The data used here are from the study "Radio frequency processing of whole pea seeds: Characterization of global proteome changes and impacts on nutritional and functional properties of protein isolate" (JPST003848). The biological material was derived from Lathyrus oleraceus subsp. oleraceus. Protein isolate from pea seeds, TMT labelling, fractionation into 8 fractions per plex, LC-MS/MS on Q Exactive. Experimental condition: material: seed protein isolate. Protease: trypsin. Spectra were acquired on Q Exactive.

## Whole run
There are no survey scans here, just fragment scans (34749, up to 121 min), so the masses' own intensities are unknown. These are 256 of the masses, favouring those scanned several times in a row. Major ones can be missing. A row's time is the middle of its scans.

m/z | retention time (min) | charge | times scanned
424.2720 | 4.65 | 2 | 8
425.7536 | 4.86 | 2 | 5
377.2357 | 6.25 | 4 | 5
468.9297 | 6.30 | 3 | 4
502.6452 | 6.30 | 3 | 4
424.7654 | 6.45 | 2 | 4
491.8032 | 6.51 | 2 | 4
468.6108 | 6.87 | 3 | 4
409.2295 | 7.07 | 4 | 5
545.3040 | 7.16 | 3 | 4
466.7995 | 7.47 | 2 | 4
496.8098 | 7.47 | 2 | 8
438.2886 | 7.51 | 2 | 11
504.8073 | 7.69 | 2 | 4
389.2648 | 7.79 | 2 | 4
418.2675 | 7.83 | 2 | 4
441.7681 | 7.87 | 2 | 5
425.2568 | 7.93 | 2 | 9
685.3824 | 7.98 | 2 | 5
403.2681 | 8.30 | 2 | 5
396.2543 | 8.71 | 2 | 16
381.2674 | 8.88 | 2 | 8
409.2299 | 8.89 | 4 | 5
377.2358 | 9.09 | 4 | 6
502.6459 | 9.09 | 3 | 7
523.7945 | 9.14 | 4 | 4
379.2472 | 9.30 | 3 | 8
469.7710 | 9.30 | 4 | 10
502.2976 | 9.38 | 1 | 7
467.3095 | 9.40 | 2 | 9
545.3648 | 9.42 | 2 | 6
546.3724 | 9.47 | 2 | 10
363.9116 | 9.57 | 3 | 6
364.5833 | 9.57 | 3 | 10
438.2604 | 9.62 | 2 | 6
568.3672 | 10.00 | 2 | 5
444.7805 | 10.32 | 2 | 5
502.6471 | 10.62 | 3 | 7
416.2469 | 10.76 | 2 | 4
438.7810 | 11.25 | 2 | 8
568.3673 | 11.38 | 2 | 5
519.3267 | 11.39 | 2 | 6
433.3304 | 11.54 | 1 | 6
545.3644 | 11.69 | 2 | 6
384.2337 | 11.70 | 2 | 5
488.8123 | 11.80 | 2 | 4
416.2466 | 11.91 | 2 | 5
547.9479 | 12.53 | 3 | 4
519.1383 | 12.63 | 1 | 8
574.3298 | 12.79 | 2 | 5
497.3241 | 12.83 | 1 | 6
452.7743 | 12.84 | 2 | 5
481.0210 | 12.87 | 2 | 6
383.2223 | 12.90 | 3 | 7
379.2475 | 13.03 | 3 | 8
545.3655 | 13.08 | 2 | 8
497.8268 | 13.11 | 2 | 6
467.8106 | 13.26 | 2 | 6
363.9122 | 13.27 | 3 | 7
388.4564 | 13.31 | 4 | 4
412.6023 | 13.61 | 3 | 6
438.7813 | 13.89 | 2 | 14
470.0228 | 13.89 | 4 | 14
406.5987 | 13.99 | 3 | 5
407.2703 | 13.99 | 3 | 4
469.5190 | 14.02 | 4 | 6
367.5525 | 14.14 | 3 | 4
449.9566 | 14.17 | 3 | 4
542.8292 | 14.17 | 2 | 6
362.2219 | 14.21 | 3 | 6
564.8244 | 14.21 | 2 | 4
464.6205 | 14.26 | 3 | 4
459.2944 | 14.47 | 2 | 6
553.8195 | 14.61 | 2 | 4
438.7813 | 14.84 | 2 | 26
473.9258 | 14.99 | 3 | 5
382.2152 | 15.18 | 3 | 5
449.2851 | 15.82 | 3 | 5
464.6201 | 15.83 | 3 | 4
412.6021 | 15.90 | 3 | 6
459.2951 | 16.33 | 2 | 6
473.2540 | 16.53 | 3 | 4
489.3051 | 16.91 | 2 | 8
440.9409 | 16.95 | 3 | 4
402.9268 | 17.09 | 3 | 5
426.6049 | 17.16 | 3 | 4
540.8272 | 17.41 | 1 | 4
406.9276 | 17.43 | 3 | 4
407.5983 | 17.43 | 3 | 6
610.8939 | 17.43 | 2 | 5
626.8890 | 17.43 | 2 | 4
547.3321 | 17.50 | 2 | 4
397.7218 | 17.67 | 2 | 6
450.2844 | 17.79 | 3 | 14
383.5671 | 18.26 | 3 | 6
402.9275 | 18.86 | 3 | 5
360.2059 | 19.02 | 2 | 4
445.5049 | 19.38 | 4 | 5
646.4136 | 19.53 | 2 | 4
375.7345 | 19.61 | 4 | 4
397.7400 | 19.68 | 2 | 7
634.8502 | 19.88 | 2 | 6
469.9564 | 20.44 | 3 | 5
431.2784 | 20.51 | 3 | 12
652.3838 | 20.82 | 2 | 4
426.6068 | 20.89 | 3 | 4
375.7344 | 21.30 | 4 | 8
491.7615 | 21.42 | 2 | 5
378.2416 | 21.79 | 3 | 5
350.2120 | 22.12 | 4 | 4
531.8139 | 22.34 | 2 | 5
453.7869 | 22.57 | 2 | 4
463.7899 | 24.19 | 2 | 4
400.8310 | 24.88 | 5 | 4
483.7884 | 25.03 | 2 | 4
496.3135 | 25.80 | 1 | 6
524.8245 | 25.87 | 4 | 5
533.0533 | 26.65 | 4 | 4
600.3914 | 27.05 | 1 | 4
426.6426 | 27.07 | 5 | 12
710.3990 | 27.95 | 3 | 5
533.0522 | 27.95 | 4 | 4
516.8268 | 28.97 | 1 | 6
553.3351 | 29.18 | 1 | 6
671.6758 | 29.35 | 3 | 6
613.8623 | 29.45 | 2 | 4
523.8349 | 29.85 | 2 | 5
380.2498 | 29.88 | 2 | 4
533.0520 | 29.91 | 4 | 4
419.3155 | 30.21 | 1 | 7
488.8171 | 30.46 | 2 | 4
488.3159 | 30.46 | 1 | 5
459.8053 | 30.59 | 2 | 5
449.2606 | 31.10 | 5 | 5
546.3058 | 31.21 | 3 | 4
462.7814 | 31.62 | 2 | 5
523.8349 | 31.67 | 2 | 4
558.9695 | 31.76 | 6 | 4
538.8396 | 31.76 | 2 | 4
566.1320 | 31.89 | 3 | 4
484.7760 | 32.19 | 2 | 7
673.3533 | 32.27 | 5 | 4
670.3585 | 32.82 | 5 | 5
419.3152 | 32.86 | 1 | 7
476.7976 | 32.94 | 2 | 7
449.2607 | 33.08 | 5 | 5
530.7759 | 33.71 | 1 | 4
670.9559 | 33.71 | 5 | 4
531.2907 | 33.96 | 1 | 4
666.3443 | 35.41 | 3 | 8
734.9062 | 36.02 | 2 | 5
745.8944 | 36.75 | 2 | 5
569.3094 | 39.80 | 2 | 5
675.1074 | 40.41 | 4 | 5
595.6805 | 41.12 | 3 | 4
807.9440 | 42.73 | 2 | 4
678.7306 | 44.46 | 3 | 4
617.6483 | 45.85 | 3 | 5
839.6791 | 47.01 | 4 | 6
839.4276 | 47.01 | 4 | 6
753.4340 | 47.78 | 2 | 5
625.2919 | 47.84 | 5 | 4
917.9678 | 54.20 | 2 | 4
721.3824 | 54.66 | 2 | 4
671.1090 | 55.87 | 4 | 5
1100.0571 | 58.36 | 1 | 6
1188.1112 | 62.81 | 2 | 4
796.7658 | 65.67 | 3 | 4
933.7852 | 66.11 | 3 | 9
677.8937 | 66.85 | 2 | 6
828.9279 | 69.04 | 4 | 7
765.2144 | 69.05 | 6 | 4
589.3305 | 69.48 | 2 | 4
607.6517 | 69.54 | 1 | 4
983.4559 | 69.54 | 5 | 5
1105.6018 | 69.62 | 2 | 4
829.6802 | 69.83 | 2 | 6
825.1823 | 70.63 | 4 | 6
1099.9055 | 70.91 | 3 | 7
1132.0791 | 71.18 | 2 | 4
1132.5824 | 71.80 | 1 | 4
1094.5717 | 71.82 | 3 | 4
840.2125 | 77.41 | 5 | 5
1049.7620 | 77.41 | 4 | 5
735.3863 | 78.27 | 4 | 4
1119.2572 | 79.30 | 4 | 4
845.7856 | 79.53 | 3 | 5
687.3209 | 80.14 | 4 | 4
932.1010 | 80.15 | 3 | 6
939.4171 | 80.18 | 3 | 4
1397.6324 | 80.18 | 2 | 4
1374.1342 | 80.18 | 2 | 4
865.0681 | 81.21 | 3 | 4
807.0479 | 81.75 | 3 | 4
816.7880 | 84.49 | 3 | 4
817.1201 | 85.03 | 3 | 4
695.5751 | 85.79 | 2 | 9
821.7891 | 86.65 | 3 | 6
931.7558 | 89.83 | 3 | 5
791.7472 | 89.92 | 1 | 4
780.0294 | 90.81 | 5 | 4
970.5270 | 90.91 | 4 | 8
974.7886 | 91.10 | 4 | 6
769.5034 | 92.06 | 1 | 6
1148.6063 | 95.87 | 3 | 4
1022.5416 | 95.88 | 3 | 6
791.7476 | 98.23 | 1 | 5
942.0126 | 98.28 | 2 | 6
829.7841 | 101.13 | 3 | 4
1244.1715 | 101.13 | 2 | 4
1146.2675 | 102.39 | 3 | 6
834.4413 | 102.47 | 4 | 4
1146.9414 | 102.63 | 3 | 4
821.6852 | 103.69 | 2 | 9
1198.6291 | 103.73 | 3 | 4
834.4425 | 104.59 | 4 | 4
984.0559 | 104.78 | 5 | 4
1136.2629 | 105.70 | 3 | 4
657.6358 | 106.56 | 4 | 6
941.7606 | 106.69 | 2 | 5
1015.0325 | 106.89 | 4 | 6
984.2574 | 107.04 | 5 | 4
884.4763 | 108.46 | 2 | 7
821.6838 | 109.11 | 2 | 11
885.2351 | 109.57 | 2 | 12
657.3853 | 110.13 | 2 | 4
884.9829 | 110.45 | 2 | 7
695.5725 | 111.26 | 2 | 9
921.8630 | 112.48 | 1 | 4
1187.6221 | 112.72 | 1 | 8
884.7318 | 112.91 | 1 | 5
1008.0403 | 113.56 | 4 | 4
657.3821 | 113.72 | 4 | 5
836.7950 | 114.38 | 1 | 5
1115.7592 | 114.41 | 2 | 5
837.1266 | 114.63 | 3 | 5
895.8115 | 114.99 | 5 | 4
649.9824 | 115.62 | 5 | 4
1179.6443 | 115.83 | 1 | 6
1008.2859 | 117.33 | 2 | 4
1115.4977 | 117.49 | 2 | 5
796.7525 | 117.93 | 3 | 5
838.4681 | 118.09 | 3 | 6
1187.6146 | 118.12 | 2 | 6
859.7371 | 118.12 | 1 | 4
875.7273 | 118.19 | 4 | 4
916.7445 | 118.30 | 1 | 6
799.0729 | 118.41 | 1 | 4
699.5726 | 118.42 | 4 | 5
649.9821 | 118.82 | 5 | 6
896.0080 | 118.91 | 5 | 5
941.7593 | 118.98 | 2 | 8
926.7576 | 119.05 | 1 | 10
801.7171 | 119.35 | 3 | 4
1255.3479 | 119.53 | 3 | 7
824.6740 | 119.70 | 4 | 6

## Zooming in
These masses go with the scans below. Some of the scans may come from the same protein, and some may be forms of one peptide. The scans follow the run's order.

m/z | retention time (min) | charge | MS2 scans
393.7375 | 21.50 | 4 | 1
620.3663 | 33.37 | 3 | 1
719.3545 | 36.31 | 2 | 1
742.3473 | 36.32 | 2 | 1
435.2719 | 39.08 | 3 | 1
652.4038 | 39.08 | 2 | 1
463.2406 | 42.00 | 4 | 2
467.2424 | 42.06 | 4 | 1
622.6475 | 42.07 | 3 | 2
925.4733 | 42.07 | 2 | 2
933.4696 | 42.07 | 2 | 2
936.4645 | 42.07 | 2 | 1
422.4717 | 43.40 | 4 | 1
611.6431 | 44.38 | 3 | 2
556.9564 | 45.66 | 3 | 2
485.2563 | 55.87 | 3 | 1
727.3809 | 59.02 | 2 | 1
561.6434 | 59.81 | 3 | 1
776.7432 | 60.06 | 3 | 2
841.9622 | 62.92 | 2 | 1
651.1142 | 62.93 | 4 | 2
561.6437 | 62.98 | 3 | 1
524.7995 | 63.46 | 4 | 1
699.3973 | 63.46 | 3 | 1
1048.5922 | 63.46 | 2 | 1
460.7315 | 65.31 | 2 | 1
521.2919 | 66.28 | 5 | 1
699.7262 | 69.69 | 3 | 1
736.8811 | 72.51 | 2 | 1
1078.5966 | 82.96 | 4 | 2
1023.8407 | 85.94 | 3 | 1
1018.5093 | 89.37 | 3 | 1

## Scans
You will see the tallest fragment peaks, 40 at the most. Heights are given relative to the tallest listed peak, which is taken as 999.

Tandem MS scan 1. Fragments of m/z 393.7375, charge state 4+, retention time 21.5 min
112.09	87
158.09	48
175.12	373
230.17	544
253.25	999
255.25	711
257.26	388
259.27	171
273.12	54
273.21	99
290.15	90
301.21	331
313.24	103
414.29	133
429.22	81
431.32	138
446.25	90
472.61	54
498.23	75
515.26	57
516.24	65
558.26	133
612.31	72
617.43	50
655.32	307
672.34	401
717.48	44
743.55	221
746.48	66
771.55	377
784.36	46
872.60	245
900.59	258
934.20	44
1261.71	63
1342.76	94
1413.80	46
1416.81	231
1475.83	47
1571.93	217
Peak labels: 175.12 is y1; 290.15 is y2; 446.25 is y3; 672.34 is y5; 301.21 is b1; 414.29 is b2; 771.55 is b3; 900.59 is b4; 158.09 is y1-NH3; 273.12 is y2-NH3; 429.22 is y3-NH3; 558.26 is y4-NH3; 655.32 is y5-NH3; 784.36 is y6-NH3; 273.21 is a1; 743.55 is a3; 872.60 is a4; 1571.93 is precursor; 498.23 is internal PERD; 112.09 is immonium R-NH3; 230.17 is cleaved tag
Proposed peptides:
#1 [+229.1629]-ALK[+229.1629]EPERDR, 99%
From: 60S ribosomal protein L12-3 (KIW84_057711, A0A9D4VX85)

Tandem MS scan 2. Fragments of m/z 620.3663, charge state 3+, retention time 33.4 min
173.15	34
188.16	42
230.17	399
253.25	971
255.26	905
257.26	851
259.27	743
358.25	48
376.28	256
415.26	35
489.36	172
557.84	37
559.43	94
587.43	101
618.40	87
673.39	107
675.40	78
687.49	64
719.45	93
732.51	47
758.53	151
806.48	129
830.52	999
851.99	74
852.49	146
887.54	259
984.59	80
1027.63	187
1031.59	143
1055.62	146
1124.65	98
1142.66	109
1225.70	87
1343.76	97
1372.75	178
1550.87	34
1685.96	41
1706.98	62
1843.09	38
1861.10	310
Peak labels: 376.28 is y1; 489.36 is y2; 830.52 is y5; 1031.59 is y7; 673.39 is y11++; 1142.66 is b9; 1124.65 is b9-H2O; 230.17 is cleaved tag
Proposed peptides:
#1 [+229.1629]-QRGASVNSLNNLK[+229.1629], 55%
From: Uncharacterized protein (KIW84_066108, A0A9D4WHB9), if the peptide is right

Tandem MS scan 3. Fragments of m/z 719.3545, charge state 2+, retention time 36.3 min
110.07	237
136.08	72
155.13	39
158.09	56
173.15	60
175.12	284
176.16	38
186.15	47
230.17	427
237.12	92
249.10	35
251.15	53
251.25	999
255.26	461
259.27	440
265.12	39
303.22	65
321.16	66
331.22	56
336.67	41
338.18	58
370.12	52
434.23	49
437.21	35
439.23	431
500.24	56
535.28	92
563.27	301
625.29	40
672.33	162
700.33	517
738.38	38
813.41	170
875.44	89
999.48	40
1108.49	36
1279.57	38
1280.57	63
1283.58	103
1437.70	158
Peak labels: 175.12 is y1; 338.18 is y2; 439.23 is y3; 625.29 is y5; 738.38 is y6; 875.44 is y7; 331.22 is b1; 434.23 is b2; 563.27 is b3; 700.33 is b4; 813.41 is b5; 999.48 is b7; 500.24 is b7++; 158.09 is y1-NH3; 321.16 is y2-NH3; 303.22 is a1; 535.28 is a3; 672.33 is a4; 1437.70 is precursor; 237.12 is internal TY-CO; 251.15 is internal HL; 265.12 is internal TY; 370.12 is internal CEH; 437.21 is internal HLAD; 110.07 is immonium H; 136.08 is immonium Y; 230.17 is cleaved tag
Proposed peptides:
#1 [+229.1629]-TCEHLADTYR, 90%
From: Defensin-like protein 39 (PI39, Q01784) (or a close relative)

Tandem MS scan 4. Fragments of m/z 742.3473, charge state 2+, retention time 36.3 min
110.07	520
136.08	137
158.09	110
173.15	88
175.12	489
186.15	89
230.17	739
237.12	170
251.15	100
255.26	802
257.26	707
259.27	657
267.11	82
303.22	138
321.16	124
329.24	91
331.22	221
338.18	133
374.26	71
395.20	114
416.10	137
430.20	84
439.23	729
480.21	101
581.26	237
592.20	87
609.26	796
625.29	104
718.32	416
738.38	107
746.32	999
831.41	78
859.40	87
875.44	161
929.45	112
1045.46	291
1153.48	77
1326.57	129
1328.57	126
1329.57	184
Against scan 3, this peptide measures about 45.99 Da heavier. Shared peaks include scan 3's b1, y1, y2, y3, y5, y6 and y7. Moved by the same mass: scan 3's b2 to 480.21, b3 to 609.26, b4 to 746.32, b5 to 859.40, b7 to 1045.46.
Peak labels: 175.12 is y1; 338.18 is y2; 439.23 is y3; 625.29 is y5; 738.38 is y6; 875.44 is y7; 1153.48 is y9; 331.22 is b1; 480.21 is b2; 609.26 is b3; 746.32 is b4; 859.40 is b5; 430.20 is b5++; 1045.46 is b7; 158.09 is y1-NH3; 321.16 is y2-NH3; 303.22 is a1; 581.26 is a3; 718.32 is a4; 251.15 is internal HL; 267.11 is internal EH; 416.10 is internal C[+45.9877]EH; 110.07 is immonium H; 136.08 is immonium Y; 230.17 is cleaved tag
Proposed peptides:
#1 [+229.1629]-TC[+45.9877]EHLADTYR, 90%
From: Defensin-like protein 39 (PI39, Q01784) (or a close relative)

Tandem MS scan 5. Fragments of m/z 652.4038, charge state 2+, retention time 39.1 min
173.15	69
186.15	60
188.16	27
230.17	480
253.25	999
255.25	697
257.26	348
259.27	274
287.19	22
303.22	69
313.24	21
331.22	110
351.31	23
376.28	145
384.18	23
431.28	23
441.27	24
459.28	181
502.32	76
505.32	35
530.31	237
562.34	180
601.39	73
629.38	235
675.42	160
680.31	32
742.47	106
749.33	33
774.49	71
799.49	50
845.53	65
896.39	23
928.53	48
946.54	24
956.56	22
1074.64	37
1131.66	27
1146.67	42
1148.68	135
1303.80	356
Peak labels: 376.28 is y1; 505.32 is y2; 562.34 is y3; 675.42 is y4; 774.49 is y5; 845.53 is y6; 331.22 is b1; 459.28 is b2; 530.31 is b3; 629.38 is b4; 742.47 is b5; 799.49 is b6; 928.53 is b7; 956.56 is y7-NH3; 441.27 is b2-H2O; 303.22 is a1; 431.28 is a2; 502.32 is a3; 601.39 is a4; 1303.80 is precursor; 230.17 is cleaved tag
Proposed peptides:
#1 [+229.1629]-TQAVLGEK[+229.1629], 99%
From: 40S ribosomal protein S3-3 (KIW84_066153, A0A9D4WHC3)

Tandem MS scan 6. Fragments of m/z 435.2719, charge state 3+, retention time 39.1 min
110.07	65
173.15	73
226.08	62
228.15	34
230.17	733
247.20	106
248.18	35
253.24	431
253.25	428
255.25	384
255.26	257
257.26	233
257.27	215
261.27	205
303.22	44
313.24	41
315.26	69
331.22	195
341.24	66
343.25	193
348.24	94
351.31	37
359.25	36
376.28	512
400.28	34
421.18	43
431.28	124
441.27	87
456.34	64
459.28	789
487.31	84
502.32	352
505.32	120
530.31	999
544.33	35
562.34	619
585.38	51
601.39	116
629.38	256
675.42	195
Same neutral mass as scan 5, in a different charge state and at about the same time. The peaks in common include scan 5's b1, b2, b3, b4, y1, y2, y3 and y4.
Peak labels: 376.28 is y1; 505.32 is y2; 562.34 is y3; 675.42 is y4; 331.22 is b1; 459.28 is b2; 530.31 is b3; 629.38 is b4; 359.25 is y1-NH3; 487.31 is y2-H2O; 544.33 is y3-H2O; 441.27 is b2-H2O; 303.22 is a1; 431.28 is a2; 502.32 is a3; 601.39 is a4; 230.17 is cleaved tag
Proposed peptides:
#1 [+229.1629]-TQAVLGEK[+229.1629], 99%
From: 40S ribosomal protein S3-3 (KIW84_066153, A0A9D4WHC3)

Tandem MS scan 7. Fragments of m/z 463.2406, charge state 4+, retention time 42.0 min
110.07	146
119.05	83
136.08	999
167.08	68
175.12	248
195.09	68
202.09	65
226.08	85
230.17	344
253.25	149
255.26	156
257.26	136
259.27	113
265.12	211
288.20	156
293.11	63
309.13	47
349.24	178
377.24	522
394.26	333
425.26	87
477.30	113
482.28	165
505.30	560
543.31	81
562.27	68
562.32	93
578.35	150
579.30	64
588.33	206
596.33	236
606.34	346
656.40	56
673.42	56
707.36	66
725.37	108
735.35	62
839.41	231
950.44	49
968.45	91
Peak labels: 175.12 is y1; 288.20 is y2; 425.26 is y3; 482.28 is y4; 596.33 is y5; 725.37 is y6; 839.41 is y7; 968.45 is y8; 377.24 is b1; 505.30 is b2; 606.34 is b3; 579.30 is y5-NH3; 707.36 is y6-H2O; 950.44 is y8-H2O; 588.33 is b3-H2O; 349.24 is a1; 477.30 is a2; 578.35 is a3; 195.09 is internal GH; 265.12 is internal YE-CO; 293.11 is internal YE; 309.13 is internal NGH; 110.07 is immonium H; 136.08 is immonium Y; 230.17 is cleaved tag
Proposed peptides:
#1 [+229.1629]-FQTLYENENGHIR, 99%
From: a variant or close relative of Vicilin 47k (vc-2, D3VNE0)

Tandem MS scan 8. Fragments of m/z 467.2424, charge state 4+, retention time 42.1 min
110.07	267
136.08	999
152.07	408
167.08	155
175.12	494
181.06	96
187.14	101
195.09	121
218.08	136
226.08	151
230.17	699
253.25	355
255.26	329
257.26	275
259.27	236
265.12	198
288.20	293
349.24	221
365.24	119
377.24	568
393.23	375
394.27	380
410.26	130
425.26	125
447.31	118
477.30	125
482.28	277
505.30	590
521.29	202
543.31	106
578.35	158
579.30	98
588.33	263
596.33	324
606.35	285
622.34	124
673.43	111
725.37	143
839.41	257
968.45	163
Peak labels: -
Proposed peptides: unknown

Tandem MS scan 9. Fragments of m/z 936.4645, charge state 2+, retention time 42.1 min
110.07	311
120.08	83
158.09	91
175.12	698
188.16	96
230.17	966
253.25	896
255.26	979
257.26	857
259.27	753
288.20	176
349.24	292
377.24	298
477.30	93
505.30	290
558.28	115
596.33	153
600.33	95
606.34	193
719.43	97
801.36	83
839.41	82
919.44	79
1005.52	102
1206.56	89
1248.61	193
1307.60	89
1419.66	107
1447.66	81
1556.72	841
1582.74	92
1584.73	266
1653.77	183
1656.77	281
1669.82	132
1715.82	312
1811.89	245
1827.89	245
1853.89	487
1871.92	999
Relative to scan 7, this peptide measures about 21.98 Da heavier. The peaks in common include scan 7's b1, b2, b3, y1, y2, y5 and y7.
Peak labels: 175.12 is y1; 288.20 is y2; 596.33 is y5; 839.41 is y7; 377.24 is b1; 505.30 is b2; 606.34 is b3; 719.43 is b4; 1447.66 is b10; 1584.73 is b11; 158.09 is y1-NH3; 349.24 is a1; 477.30 is a2; 1419.66 is a10; 1556.72 is a11; 1871.92 is precursor; 110.07 is immonium H; 120.08 is immonium F; 230.17 is cleaved tag
Proposed peptides:
#1 [+229.1629]-FQTLYENENGHIR plus a sodium ion in place of a proton (+21.982 Da), site not determined, 90%
From: a variant or close relative of Vicilin 47k (vc-2, D3VNE0)

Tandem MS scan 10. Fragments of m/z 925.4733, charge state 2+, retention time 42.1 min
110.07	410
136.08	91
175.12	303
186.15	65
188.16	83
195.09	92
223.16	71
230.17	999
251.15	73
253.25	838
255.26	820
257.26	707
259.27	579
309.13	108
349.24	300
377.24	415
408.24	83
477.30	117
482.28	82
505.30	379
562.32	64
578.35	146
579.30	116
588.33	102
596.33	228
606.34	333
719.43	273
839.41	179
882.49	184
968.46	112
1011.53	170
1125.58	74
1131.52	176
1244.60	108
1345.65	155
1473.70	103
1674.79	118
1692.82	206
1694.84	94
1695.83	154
Same neutral mass as scan 7, at another charge and at about the same time. Shared peaks include scan 7's b1, b2, b3, y1, y4, y5, y7 and y8.
Peak labels: 175.12 is y1; 482.28 is y4; 596.33 is y5; 839.41 is y7; 968.46 is y8; 1131.52 is y9; 1244.60 is y10; 1345.65 is y11; 1473.70 is y12; 377.24 is b1; 505.30 is b2; 606.34 is b3; 719.43 is b4; 882.49 is b5; 1011.53 is b6; 1125.58 is b7; 408.24 is y3-NH3; 579.30 is y5-NH3; 588.33 is b3-H2O; 349.24 is a1; 477.30 is a2; 578.35 is a3; 195.09 is internal GH; 223.16 is internal HI-CO; 251.15 is internal HI; 309.13 is internal NGH; 110.07 is immonium H; 136.08 is immonium Y; 230.17 is cleaved tag
Proposed peptides:
#1 [+229.1629]-FQTLYENENGHIR, 99%
From: a variant or close relative of Vicilin 47k (vc-2, D3VNE0)

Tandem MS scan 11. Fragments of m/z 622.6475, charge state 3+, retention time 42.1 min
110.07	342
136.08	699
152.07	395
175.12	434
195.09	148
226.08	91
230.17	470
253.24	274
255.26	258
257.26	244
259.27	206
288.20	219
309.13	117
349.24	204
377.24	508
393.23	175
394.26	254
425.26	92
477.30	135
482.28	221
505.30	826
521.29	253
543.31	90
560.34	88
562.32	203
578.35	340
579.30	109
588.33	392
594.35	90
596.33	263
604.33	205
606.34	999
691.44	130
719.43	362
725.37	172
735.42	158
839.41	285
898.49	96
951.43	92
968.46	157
Peak labels: -
Proposed peptides: unassigned

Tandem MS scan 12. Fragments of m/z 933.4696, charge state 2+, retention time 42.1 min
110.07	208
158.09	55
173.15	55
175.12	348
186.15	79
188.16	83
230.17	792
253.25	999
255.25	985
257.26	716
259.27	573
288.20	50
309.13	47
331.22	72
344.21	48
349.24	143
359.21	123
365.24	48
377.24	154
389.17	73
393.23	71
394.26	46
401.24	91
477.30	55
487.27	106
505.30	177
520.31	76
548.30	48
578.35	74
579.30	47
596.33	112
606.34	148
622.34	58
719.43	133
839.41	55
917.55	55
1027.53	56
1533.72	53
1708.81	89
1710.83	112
Peak labels: -
Proposed peptides: unknown

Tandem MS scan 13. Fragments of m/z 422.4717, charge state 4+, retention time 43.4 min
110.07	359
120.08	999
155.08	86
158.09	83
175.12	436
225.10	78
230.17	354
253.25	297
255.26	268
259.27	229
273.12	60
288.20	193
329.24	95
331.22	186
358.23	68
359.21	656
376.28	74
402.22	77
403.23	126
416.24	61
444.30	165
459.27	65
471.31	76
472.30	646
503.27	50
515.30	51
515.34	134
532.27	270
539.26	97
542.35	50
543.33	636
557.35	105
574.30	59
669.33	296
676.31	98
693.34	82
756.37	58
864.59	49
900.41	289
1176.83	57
Peak labels: 175.12 is y1; 403.23 is y3; 532.27 is y4; 669.33 is y5; 756.37 is y6; 900.41 is y8; 359.21 is b1; 472.30 is b2; 543.33 is b3; 158.09 is y1-NH3; 273.12 is y2-NH3; 331.22 is a1; 444.30 is a2; 515.34 is a3; 155.08 is internal PG; 225.10 is internal SH; 110.07 is immonium H; 120.08 is immonium F; 230.17 is cleaved tag
Proposed peptides:
#1 [+229.1629]-ELAFPGSSHEIDR, 99%
From: a variant or close relative of Vicilin 47k (vc-2, D3VNE0)

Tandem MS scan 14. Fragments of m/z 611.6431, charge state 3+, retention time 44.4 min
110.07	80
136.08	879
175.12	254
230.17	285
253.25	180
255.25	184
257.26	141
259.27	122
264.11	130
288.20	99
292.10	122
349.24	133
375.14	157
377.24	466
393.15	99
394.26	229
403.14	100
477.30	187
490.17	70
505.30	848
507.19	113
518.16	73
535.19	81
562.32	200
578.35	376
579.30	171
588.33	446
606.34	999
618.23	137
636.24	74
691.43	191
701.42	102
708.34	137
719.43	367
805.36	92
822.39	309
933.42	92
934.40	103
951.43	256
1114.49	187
Against scan 10, this peptide measures about 17.02 Da lighter. Recurring here: scan 10's b1, b2, b3, b4 and y1. Moved by the same mass: scan 10's y5 to 579.30, y7 to 822.39, y8 to 951.43, y9 to 1114.49.
Peak labels: 175.12 is y1; 288.20 is y2; 579.30 is y5; 708.34 is y6; 822.39 is y7; 951.43 is y8; 1114.49 is y9; 377.24 is b1; 505.30 is b2; 606.34 is b3; 719.43 is b4; 805.36 is y7-NH3; 933.42 is y8-H2O; 934.40 is y8-NH3; 588.33 is b3-H2O; 701.42 is b4-H2O; 349.24 is a1; 477.30 is a2; 578.35 is a3; 691.43 is a4; 292.10 is internal N[-17.0265]GH; 110.07 is immonium H; 136.08 is immonium Y; 230.17 is cleaved tag
Proposed peptides:
#1 [+229.1629]-FQTLYENEN[-17.0265]GHIR, 70%
From: a variant or close relative of Vicilin 47k (vc-2, D3VNE0), if the peptide is right

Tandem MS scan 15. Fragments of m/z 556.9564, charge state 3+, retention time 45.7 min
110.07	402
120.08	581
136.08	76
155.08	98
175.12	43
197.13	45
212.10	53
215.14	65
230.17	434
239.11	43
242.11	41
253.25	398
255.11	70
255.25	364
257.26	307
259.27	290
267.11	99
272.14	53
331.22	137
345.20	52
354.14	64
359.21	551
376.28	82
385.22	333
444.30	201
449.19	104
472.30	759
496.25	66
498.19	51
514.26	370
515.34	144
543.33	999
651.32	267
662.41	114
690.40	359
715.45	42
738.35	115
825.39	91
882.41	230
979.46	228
Compared with scan 13, this peptide measures about 18.01 Da lighter. Recurring here: scan 13's b1, b2, b3 and y1. Shifted by that mass: scan 13's y3 to 385.22, y4 to 514.26, y5 to 651.32, y6 to 738.35, y8 to 882.41.
Peak labels: 175.12 is y1; 272.14 is y2; 385.22 is y3; 514.26 is y4; 651.32 is y5; 738.35 is y6; 825.39 is y7; 882.41 is y8; 979.46 is y9; 359.21 is b1; 472.30 is b2; 543.33 is b3; 690.40 is b4; 255.11 is y2-NH3; 496.25 is y4-H2O; 331.22 is a1; 444.30 is a2; 515.34 is a3; 662.41 is a4; 155.08 is internal PG; 239.11 is internal HE-CO; 242.11 is internal PGS; 267.11 is internal HE; 354.14 is internal SHE; 110.07 is immonium H; 120.08 is immonium F; 230.17 is cleaved tag
Proposed peptides:
#1 [+229.1629]-ELAFPGSSHEID[-18.0106]R, 90%
From: a variant or close relative of Vicilin 47k (vc-2, D3VNE0)

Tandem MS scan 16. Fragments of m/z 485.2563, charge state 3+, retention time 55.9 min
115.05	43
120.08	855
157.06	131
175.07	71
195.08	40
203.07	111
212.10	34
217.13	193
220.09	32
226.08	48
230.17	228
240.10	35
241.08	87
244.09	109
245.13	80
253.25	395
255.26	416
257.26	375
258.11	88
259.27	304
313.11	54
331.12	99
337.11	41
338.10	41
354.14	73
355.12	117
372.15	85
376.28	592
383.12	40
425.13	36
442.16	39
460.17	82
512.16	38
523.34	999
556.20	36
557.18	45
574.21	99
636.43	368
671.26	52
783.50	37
Peak labels: 376.28 is y1; 523.34 is y2; 636.43 is y3; 783.50 is y4; 203.07 is b2; 331.12 is b3; 460.17 is b4; 574.21 is b5; 671.26 is b6; 313.11 is b3-H2O; 442.16 is b4-H2O; 556.20 is b5-H2O; 557.18 is b5-NH3; 175.07 is a2; 212.10 is internal NP; 217.13 is internal PF-CO; 240.10 is internal QE-H2O; 244.09 is internal DQ; 245.13 is internal PF; 258.11 is internal QE; 354.14 is internal QEN-H2O; 372.15 is internal QEN; 120.08 is immonium F; 230.17 is cleaved tag
Proposed peptides:
#1 SDQENPFIFK[+229.1629], 99%
From: a variant or close relative of Vicilin 47k (vc-2, D3VNE0)

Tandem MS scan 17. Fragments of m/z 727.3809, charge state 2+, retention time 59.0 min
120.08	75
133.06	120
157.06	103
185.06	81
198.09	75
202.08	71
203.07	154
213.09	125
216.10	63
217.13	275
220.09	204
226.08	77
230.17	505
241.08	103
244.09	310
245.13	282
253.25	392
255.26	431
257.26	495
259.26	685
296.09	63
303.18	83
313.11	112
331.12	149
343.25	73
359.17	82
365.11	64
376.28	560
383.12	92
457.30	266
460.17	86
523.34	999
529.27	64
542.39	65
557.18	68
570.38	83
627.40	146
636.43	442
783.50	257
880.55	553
The same neutral mass as scan 16, in a different charge state, but 3 min later. Recurring here: that scan's b2, b3, b4, y1, y2, y3 and y4.
Peak labels: 376.28 is y1; 523.34 is y2; 636.43 is y3; 783.50 is y4; 880.55 is y5; 203.07 is b2; 331.12 is b3; 460.17 is b4; 185.06 is b2-H2O; 313.11 is b3-H2O; 557.18 is b5-NH3; 359.17 is internal NPF; 120.08 is immonium F; 230.17 is cleaved tag
Proposed peptides:
#1 SDQENPFIFK[+229.1629], 99%
From: a variant or close relative of Vicilin 47k (vc-2, D3VNE0)

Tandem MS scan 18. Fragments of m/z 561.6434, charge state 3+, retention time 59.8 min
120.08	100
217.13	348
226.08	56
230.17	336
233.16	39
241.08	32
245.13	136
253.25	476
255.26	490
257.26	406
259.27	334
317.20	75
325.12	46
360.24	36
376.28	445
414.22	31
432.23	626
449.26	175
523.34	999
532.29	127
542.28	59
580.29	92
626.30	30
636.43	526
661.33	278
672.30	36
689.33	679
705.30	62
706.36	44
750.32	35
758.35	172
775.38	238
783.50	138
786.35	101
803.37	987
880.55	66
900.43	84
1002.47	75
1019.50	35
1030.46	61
Against scan 17, the neutral mass is about 229.16 Da heavier. Recurring here: that scan's y1, y2, y3, y4 and y5. Moved by the same mass: that scan's b2 to 432.23, b4 to 689.33.
Peak labels: 376.28 is y1; 523.34 is y2; 636.43 is y3; 783.50 is y4; 880.55 is y5; 317.20 is b1; 432.23 is b2; 689.33 is b4; 803.37 is b5; 900.43 is b6; 414.22 is b2-H2O; 542.28 is b3-H2O; 672.30 is b4-NH3; 786.35 is b5-NH3; 1030.46 is b7-NH3; 532.29 is a3; 661.33 is a4; 775.38 is a5; 217.13 is internal PF-CO; 245.13 is internal PF; 120.08 is immonium F; 230.17 is cleaved tag
Proposed peptides:
#1 [+229.1629]-SDQENPFIFK[+229.1629], 99%
From: a variant or close relative of Vicilin 47k (vc-2, D3VNE0)

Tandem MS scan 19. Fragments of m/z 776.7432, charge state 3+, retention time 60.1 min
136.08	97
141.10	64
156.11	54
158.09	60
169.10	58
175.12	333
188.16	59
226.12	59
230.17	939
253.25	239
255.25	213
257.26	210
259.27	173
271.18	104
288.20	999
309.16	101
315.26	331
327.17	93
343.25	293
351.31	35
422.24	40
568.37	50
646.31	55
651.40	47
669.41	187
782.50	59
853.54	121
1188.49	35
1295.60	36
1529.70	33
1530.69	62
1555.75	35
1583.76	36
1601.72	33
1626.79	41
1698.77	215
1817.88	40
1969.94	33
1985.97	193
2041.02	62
Peak labels: 175.12 is y1; 288.20 is y2; 646.31 is y5; 1817.88 is y16; 1985.97 is y18; 343.25 is b1; 568.37 is b4; 669.41 is b5; 782.50 is b6; 853.54 is b7; 2041.02 is b17; 158.09 is y1-NH3; 271.18 is y2-NH3; 1295.60 is y11-NH3; 1529.70 is y13-NH3; 651.40 is b5-H2O; 315.26 is a1; 141.10 is internal PA-CO; 169.10 is internal PA; 226.12 is internal PAG; 327.17 is internal PAGT; 136.08 is immonium Y; 230.17 is cleaved tag
Proposed peptides:
#1 [+229.1629]-LPAGTIAYLANRD[-18.0106]DNEDLR, 40%
#2 [+229.1629]-LPAGTIAYLANRDD[-18.0106]NEDLR, 40%
From: Vicilin 47k (vc-2, D3VNE0)

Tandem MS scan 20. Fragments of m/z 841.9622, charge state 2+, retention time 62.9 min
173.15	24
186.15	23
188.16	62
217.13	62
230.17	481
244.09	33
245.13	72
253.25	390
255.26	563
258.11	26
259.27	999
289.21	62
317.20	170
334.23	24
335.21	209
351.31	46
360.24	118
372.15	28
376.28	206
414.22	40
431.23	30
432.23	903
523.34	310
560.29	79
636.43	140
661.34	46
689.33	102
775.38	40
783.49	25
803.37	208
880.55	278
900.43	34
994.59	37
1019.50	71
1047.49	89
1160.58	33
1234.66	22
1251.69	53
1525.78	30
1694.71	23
Same neutral mass as scan 18, in a different charge state, but 3 min later. The peaks in common include that scan's b4, b5, b6, y1, y2, y3, y4 and y5.
Peak labels: 376.28 is y1; 523.34 is y2; 636.43 is y3; 783.49 is y4; 880.55 is y5; 994.59 is y6; 1251.69 is y8; 317.20 is b1; 432.23 is b2; 560.29 is b3; 689.33 is b4; 803.37 is b5; 900.43 is b6; 1047.49 is b7; 1160.58 is b8; 1234.66 is y8-NH3; 414.22 is b2-H2O; 289.21 is a1; 661.34 is a4; 775.38 is a5; 1019.50 is a7; 217.13 is internal PF-CO; 244.09 is internal DQ; 245.13 is internal PF; 258.11 is internal QE; 372.15 is internal QEN; 230.17 is cleaved tag
Proposed peptides:
#1 [+229.1629]-SDQENPFIFK[+229.1629], 99%
From: a variant or close relative of Vicilin 47k (vc-2, D3VNE0)

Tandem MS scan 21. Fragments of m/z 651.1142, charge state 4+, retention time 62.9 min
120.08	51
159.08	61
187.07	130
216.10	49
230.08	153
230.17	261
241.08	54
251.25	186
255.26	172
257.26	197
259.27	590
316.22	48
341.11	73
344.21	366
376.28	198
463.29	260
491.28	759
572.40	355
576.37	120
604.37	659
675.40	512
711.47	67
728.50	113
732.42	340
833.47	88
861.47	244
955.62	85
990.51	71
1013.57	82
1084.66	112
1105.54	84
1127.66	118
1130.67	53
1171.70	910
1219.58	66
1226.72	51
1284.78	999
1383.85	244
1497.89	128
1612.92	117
Peak labels: 376.28 is y1; 572.40 is y3; 728.50 is y4; 955.62 is y6; 344.21 is b1; 491.28 is b2; 604.37 is b3; 675.40 is b4; 732.42 is b5; 861.47 is b6; 990.51 is b7; 1105.54 is b8; 1219.58 is b9; 711.47 is y4-NH3; 316.22 is a1; 463.29 is a2; 576.37 is a3; 833.47 is a6; 159.08 is internal GE-CO; 187.07 is internal GE; 216.10 is internal SQ; 230.08 is internal DN; 120.08 is immonium F; 230.17 is cleaved tag
Proposed peptides:
#1 [+229.1629]-NFLAGEEDNVISQVQRPVK[+229.1629], 99%
From: a variant or close relative of Vicilin 47k (vc-2, D3VNE0)

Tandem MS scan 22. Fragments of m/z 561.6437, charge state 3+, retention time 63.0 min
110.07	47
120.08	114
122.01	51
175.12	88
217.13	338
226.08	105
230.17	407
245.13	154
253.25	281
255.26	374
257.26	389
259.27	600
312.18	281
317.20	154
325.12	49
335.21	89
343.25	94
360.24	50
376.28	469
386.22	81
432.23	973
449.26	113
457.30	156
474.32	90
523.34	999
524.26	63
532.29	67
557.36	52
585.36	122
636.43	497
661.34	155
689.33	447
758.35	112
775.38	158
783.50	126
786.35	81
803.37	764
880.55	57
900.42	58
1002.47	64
The same neutral mass as scan 20, at another charge and at about the same time. Recurring here: scan 20's b4, b5, b6, y1, y2, y3, y4 and y5.
Peak labels: 376.28 is y1; 523.34 is y2; 636.43 is y3; 783.50 is y4; 880.55 is y5; 317.20 is b1; 432.23 is b2; 689.33 is b4; 803.37 is b5; 900.42 is b6; 786.35 is b5-NH3; 532.29 is a3; 661.34 is a4; 775.38 is a5; 217.13 is internal PF-CO; 245.13 is internal PF; 120.08 is immonium F; 230.17 is cleaved tag
Proposed peptides:
#1 [+229.1629]-SDQENPFIFK[+229.1629], 99%
From: a variant or close relative of Vicilin 47k (vc-2, D3VNE0)

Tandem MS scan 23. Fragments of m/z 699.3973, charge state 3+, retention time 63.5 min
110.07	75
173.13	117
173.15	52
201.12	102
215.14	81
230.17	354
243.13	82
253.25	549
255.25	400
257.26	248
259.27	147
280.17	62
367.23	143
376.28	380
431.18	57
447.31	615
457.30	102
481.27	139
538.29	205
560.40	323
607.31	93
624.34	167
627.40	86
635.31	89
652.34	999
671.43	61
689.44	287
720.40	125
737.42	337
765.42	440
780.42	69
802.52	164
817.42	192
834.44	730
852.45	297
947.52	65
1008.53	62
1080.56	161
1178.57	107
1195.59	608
Peak labels: 376.28 is y1; 447.31 is y2; 560.40 is y3; 689.44 is y4; 802.52 is y5; 367.23 is b1; 481.27 is b2; 538.29 is b3; 652.34 is b4; 765.42 is b5; 852.45 is b6; 1080.56 is b8; 1195.59 is b9; 671.43 is y4-H2O; 635.31 is b4-NH3; 834.44 is b6-H2O; 947.52 is b7-H2O; 1178.57 is b9-NH3; 624.34 is a4; 737.42 is a5; 173.13 is internal IS-CO; 201.12 is internal IS; 215.14 is internal IE-CO; 243.13 is internal IE; 431.18 is internal SLDD; 110.07 is immonium H; 230.17 is cleaved tag
Proposed peptides:
#1 [+229.1629]-HNGNISLDDVIEIAK[+229.1629], 99%
From: 60S ribosomal protein L12-3 (KIW84_057711, A0A9D4VX85)

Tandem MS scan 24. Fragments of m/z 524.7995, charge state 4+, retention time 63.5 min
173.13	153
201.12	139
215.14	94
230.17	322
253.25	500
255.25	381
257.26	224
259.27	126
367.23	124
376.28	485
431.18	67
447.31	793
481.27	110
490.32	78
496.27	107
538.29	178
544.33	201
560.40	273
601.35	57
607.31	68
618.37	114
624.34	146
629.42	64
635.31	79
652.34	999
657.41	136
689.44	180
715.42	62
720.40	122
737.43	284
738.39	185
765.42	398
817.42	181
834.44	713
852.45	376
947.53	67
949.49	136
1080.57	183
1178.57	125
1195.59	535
Same neutral mass as scan 23, at another charge and at about the same time. Recurring here: scan 23's b5, b6, b8, b9, y1, y2, y3 and y4.
Peak labels: 376.28 is y1; 447.31 is y2; 560.40 is y3; 689.44 is y4; 367.23 is b1; 481.27 is b2; 538.29 is b3; 652.34 is b4; 765.42 is b5; 852.45 is b6; 1080.57 is b8; 1195.59 is b9; 635.31 is b4-NH3; 834.44 is b6-H2O; 947.53 is b7-H2O; 1178.57 is b9-NH3; 624.34 is a4; 737.43 is a5; 173.13 is internal IS-CO; 201.12 is internal IS; 431.18 is internal SLDD; 230.17 is cleaved tag
Proposed peptides:
#1 [+229.1629]-HNGNISLDDVIEIAK[+229.1629], 99%
From: 60S ribosomal protein L12-3 (KIW84_057711, A0A9D4VX85)

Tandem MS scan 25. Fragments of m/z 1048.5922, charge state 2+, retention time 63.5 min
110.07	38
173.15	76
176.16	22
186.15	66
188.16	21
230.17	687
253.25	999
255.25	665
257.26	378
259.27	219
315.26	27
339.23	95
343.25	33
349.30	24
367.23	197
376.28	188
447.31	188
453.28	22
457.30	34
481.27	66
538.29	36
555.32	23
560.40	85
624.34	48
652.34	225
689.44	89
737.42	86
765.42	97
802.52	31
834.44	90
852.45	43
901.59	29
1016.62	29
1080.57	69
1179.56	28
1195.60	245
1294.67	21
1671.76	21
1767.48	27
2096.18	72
The same neutral mass as scan 23, in a different charge state and at about the same time. The peaks in common include that scan's b6, b8, b9, y1, y2, y3, y4 and y5.
Peak labels: 376.28 is y1; 447.31 is y2; 560.40 is y3; 689.44 is y4; 802.52 is y5; 901.59 is y6; 1016.62 is y7; 367.23 is b1; 481.27 is b2; 538.29 is b3; 652.34 is b4; 765.42 is b5; 852.45 is b6; 1080.57 is b8; 1195.60 is b9; 834.44 is b6-H2O; 339.23 is a1; 453.28 is a2; 624.34 is a4; 737.42 is a5; 2096.18 is precursor; 110.07 is immonium H; 230.17 is cleaved tag
Proposed peptides:
#1 [+229.1629]-HNGNISLDDVIEIAK[+229.1629], 99%
From: 60S ribosomal protein L12-3 (KIW84_057711, A0A9D4VX85)

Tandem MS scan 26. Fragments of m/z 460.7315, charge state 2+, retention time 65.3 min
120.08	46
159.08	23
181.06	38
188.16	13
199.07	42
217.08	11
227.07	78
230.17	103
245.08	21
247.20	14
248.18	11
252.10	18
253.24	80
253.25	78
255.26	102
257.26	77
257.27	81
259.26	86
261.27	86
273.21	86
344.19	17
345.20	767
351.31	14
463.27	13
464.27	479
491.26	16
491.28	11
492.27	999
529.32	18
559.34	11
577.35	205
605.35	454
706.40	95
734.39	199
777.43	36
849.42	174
Peak labels: -
Proposed peptides: none found

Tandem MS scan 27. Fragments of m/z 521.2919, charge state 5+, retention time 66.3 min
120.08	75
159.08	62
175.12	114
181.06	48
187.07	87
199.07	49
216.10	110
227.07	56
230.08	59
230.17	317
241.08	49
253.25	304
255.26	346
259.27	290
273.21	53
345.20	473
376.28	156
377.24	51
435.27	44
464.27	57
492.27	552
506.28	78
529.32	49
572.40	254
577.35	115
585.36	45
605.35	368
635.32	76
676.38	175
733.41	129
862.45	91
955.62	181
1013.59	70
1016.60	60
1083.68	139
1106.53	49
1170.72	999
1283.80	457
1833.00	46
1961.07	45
Compared with scan 21, this peptide measures about 1.00 Da heavier. The peaks in common include scan 21's y1, y3 and y6. Moved by the same mass: that scan's b2 to 492.27, b3 to 605.35, b4 to 676.38, b5 to 733.41, b6 to 862.45.
Peak labels: 376.28 is y1; 572.40 is y3; 955.62 is y6; 1083.68 is y7; 1170.72 is y8; 1283.80 is y9; 345.20 is b1; 492.27 is b2; 605.35 is b3; 676.38 is b4; 733.41 is b5; 862.45 is b6; 1106.53 is b8; 464.27 is a2; 577.35 is a3; 159.08 is internal GE-CO; 187.07 is internal GE; 216.10 is internal SQ; 230.08 is internal DN; 120.08 is immonium F; 230.17 is cleaved tag
Proposed peptides:
#1 [+229.1629]-N[+0.9840]FLAGEEDNVISQVQRPVK[+229.1629], 99%
From: a variant or close relative of Vicilin 47k (vc-2, D3VNE0)

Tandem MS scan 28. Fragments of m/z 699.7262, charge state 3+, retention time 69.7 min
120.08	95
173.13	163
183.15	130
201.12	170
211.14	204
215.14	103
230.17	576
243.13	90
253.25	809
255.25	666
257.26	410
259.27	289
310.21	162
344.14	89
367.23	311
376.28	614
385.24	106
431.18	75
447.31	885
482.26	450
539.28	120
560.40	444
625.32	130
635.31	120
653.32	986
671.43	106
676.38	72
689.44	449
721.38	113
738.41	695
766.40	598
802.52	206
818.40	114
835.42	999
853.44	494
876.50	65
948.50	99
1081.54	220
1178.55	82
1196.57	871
Relative to scan 23, the neutral mass is about 0.99 Da heavier. The peaks in common include that scan's b1, y1, y2, y3, y4 and y5. Moved by the same mass: that scan's b2 to 482.26, b3 to 539.28, b4 to 653.32, b5 to 766.40, b6 to 853.44.
Peak labels: 376.28 is y1; 447.31 is y2; 560.40 is y3; 689.44 is y4; 802.52 is y5; 367.23 is b1; 482.26 is b2; 539.28 is b3; 653.32 is b4; 766.40 is b5; 853.44 is b6; 1081.54 is b8; 1196.57 is b9; 671.43 is y4-H2O; 635.31 is b4-H2O; 835.42 is b6-H2O; 948.50 is b7-H2O; 1178.55 is b9-H2O; 625.32 is a4; 738.41 is a5; 173.13 is internal IS-CO; 201.12 is internal IS; 215.14 is internal IE-CO; 243.13 is internal IE; 344.14 is internal LDD; 431.18 is internal SLDD; 230.17 is cleaved tag
Proposed peptides:
#1 [+229.1629]-HN[+0.9840]GNISLDDVIEIAK[+229.1629], 98%
From: 60S ribosomal protein L12-3 (KIW84_057711, A0A9D4VX85)

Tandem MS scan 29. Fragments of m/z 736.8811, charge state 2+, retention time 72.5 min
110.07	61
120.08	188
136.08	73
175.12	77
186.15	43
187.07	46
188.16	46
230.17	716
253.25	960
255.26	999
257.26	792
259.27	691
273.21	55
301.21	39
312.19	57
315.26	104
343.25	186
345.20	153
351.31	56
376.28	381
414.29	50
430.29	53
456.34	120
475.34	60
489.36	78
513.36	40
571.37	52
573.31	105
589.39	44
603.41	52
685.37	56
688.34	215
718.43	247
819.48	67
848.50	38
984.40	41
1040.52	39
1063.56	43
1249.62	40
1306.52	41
Peak labels: 376.28 is y1; 489.36 is y2; 345.20 is b1; 573.31 is b3; 688.34 is b4; 984.40 is b6; 430.29 is a2; 120.08 is immonium F; 230.17 is cleaved tag
Proposed peptides:
#1 [+229.1629]-DLDDFC[+45.9877]LK[+229.1629], 90%
From: Lysosomal beta A mannosidase (KIW84_030496, A0A9D4XPI3)

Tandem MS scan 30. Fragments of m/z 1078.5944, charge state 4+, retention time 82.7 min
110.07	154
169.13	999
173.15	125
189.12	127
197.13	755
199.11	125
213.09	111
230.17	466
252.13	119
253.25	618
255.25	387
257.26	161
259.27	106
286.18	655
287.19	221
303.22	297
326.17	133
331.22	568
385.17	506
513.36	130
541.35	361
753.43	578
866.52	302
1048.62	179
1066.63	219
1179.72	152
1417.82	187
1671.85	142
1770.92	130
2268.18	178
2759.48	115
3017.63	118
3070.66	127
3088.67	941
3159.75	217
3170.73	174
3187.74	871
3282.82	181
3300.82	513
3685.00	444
Peak labels: 189.12 is y2; 286.18 is y3; 331.22 is b1; 541.35 is b3; 753.43 is b5; 866.52 is b6; 1066.63 is b8; 1179.72 is b9; 1417.82 is b11; 3017.63 is b23; 3088.67 is b24; 3187.74 is b25; 3300.82 is b26; 3685.00 is b30; 1048.62 is b8-H2O; 3070.66 is b24-H2O; 3170.73 is b25-NH3; 3282.82 is b26-H2O; 303.22 is a1; 513.36 is a3; 3159.75 is a25; 169.13 is internal VP-CO; 197.13 is internal VP; 199.11 is internal TP; 213.09 is internal PD; 326.17 is internal LPD; 385.17 is internal PTAD; 110.07 is immonium H; 230.17 is cleaved tag
Proposed peptides:
#1 [+229.1629]-TPLPDIVTIHTPK[+229.1629]EEEEYRPAAAAVLPTADIEVPVA, 90%
From: 40S ribosomal protein S3-3 (KIW84_066153, A0A9D4WHC3)

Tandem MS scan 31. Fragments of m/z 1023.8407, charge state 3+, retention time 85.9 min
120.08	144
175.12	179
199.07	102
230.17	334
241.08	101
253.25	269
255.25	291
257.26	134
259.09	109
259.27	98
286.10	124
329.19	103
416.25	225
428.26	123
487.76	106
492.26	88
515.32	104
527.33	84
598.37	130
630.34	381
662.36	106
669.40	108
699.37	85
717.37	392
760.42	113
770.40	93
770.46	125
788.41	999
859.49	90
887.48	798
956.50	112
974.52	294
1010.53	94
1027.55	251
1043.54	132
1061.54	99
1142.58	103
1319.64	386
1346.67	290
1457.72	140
Peak labels: 175.12 is y1; 492.26 is y4; 662.36 is y6; 416.25 is b1; 515.32 is b2; 630.34 is b3; 717.37 is b4; 788.41 is b5; 887.48 is b6; 974.52 is b7; 1061.54 is b8; 1319.64 is b10; 329.19 is y3-CH4SO; 428.26 is y4-CH4SO; 527.33 is y5-CH4SO; 598.37 is y6-CH4SO; 669.40 is y7-CH4SO; 770.46 is y8-CH4SO; 1027.55 is y10-CH4SO; 1142.58 is y11-CH4SO; 1346.67 is y13-CH4SO; 699.37 is b4-H2O; 770.40 is b5-H2O; 956.50 is b7-H2O; 1043.54 is b8-H2O; 760.42 is a5; 859.49 is a6; 241.08 is internal EE-H2O; 259.09 is internal EE; 120.08 is immonium F; 230.17 is cleaved tag
Proposed peptides:
#1 [+229.1629]-WVDSAVSSEELVQGFDQETAAVVM[+15.9949]AR, 90%
From: Protein transport protein SEC23 (KIW84_052933, A0A9D4WRD7)

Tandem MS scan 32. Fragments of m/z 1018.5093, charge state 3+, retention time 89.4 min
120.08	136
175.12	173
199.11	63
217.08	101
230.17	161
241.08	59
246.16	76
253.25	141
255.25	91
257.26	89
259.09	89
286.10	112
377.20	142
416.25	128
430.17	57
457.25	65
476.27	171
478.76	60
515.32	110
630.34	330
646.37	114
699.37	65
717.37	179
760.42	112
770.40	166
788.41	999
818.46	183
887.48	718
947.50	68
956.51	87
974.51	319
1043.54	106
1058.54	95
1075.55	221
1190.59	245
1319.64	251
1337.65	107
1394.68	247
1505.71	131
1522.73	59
Relative to scan 31, this peptide measures about 15.99 Da lighter. Recurring here: that scan's b2, b3, b4, b5, b6, b7, b10 and y1. Shifted by that mass: that scan's y4 to 476.27, y6 to 646.37.
Peak labels: 175.12 is y1; 246.16 is y2; 377.20 is y3; 476.27 is y4; 646.37 is y6; 818.46 is y8; 947.50 is y9; 1075.55 is y10; 1337.65 is y12; 1394.68 is y13; 1522.73 is y14; 416.25 is b1; 515.32 is b2; 630.34 is b3; 717.37 is b4; 788.41 is b5; 887.48 is b6; 974.51 is b7; 1190.59 is b9; 1319.64 is b10; 1058.54 is y10-NH3; 1505.71 is y14-NH3; 699.37 is b4-H2O; 770.40 is b5-H2O; 956.51 is b7-H2O; 1043.54 is b8-H2O; 760.42 is a5; 217.08 is internal SE; 241.08 is internal EE-H2O; 259.09 is internal EE; 120.08 is immonium F; 230.17 is cleaved tag
Proposed peptides:
#1 [+229.1629]-WVDSAVSSEELVQGFDQETAAVVMAR, 99%
From: Protein transport protein SEC23 (KIW84_052933, A0A9D4WRD7)

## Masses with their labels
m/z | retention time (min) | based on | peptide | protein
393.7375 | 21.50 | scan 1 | [+229.1629]-ALK[+229.1629]EPERDR | 60S ribosomal protein L12-3 (A0A9D4VX85)
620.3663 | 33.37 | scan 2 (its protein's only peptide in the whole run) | [+229.1629]-QRGASVNSLNNLK[+229.1629] (uncertain) | Uncharacterized protein (A0A9D4WHB9), if the peptide is right (rests on one peptide)
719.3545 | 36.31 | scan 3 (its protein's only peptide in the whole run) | [+229.1629]-TCEHLADTYR | PI39 (or a close relative) (rests on one peptide)
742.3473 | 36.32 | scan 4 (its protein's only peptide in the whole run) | [+229.1629]-TC[+45.9877]EHLADTYR | PI39 (or a close relative) (rests on one peptide)
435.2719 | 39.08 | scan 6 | [+229.1629]-TQAVLGEK[+229.1629] | 40S ribosomal protein S3-3 (A0A9D4WHC3)
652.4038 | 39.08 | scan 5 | [+229.1629]-TQAVLGEK[+229.1629] | 40S ribosomal protein S3-3 (A0A9D4WHC3)
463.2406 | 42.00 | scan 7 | [+229.1629]-FQTLYENENGHIR | a variant or close relative of vc-2
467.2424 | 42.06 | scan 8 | unassigned | -
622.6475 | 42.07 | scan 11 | unassigned | -
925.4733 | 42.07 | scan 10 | [+229.1629]-FQTLYENENGHIR | a variant or close relative of vc-2
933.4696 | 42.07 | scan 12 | unassigned | -
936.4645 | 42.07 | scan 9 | [+229.1629]-FQTLYENENGHIR plus a sodium ion in place of a proton (+21.982 Da), site not determined | a variant or close relative of vc-2
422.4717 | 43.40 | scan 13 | [+229.1629]-ELAFPGSSHEIDR | a variant or close relative of vc-2
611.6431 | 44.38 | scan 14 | [+229.1629]-FQTLYENEN[-17.0265]GHIR (uncertain) | a variant or close relative of vc-2, if the peptide is right
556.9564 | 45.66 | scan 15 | [+229.1629]-ELAFPGSSHEID[-18.0106]R | a variant or close relative of vc-2
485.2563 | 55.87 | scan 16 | SDQENPFIFK[+229.1629] | a variant or close relative of vc-2
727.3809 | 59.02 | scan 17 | SDQENPFIFK[+229.1629] | a variant or close relative of vc-2
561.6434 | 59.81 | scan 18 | [+229.1629]-SDQENPFIFK[+229.1629] | a variant or close relative of vc-2
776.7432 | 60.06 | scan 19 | [+229.1629]-LPAGTIAYLANRD[-18.0106]DNEDLR (site uncertain) | vc-2
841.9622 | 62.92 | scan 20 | [+229.1629]-SDQENPFIFK[+229.1629] | a variant or close relative of vc-2
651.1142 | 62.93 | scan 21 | [+229.1629]-NFLAGEEDNVISQVQRPVK[+229.1629] | a variant or close relative of vc-2
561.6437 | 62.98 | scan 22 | [+229.1629]-SDQENPFIFK[+229.1629] | a variant or close relative of vc-2
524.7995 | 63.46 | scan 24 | [+229.1629]-HNGNISLDDVIEIAK[+229.1629] | 60S ribosomal protein L12-3 (A0A9D4VX85)
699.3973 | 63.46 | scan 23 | [+229.1629]-HNGNISLDDVIEIAK[+229.1629] | 60S ribosomal protein L12-3 (A0A9D4VX85)
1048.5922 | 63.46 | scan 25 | [+229.1629]-HNGNISLDDVIEIAK[+229.1629] | 60S ribosomal protein L12-3 (A0A9D4VX85)
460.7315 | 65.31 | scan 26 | unassigned | -
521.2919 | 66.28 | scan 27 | [+229.1629]-N[+0.9840]FLAGEEDNVISQVQRPVK[+229.1629] | a variant or close relative of vc-2
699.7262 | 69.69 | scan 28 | [+229.1629]-HN[+0.9840]GNISLDDVIEIAK[+229.1629] | 60S ribosomal protein L12-3 (A0A9D4VX85)
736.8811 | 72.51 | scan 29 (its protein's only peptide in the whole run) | [+229.1629]-DLDDFC[+45.9877]LK[+229.1629] | Lysosomal beta A mannosidase (A0A9D4XPI3) (rests on one peptide)
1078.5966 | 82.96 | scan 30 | [+229.1629]-TPLPDIVTIHTPK[+229.1629]EEEEYRPAAAAVLPTADIEVPVA | 40S ribosomal protein S3-3 (A0A9D4WHC3)
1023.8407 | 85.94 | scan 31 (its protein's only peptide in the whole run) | [+229.1629]-WVDSAVSSEELVQGFDQETAAVVM[+15.9949]AR | Protein transport protein SEC23 (A0A9D4WRD7) (rests on one peptide)
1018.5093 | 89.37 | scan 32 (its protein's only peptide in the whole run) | [+229.1629]-WVDSAVSSEELVQGFDQETAAVVMAR | Protein transport protein SEC23 (A0A9D4WRD7) (rests on one peptide)

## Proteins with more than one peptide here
- Scans 1, 23, 24, 25 and 28: 2 peptides of 60S ribosomal protein L12-3 (KIW84_057711, A0A9D4VX85). These scans cover residues 85-93 and 101-115 of its 166 residues.
- Scans 5, 6 and 30: 2 peptides of 40S ribosomal protein S3-3 (KIW84_066153, A0A9D4WHC3). These scans cover residues 55-62 and 202-237 of its 237 residues.
- Scans 7, 9, 10, 13, 15, 16, 17, 18, 19, 20, 21, 22 and 27: 5 peptides of Vicilin 47k (vc-2, D3VNE0) or of its close relatives. Scan 14 may belong here too.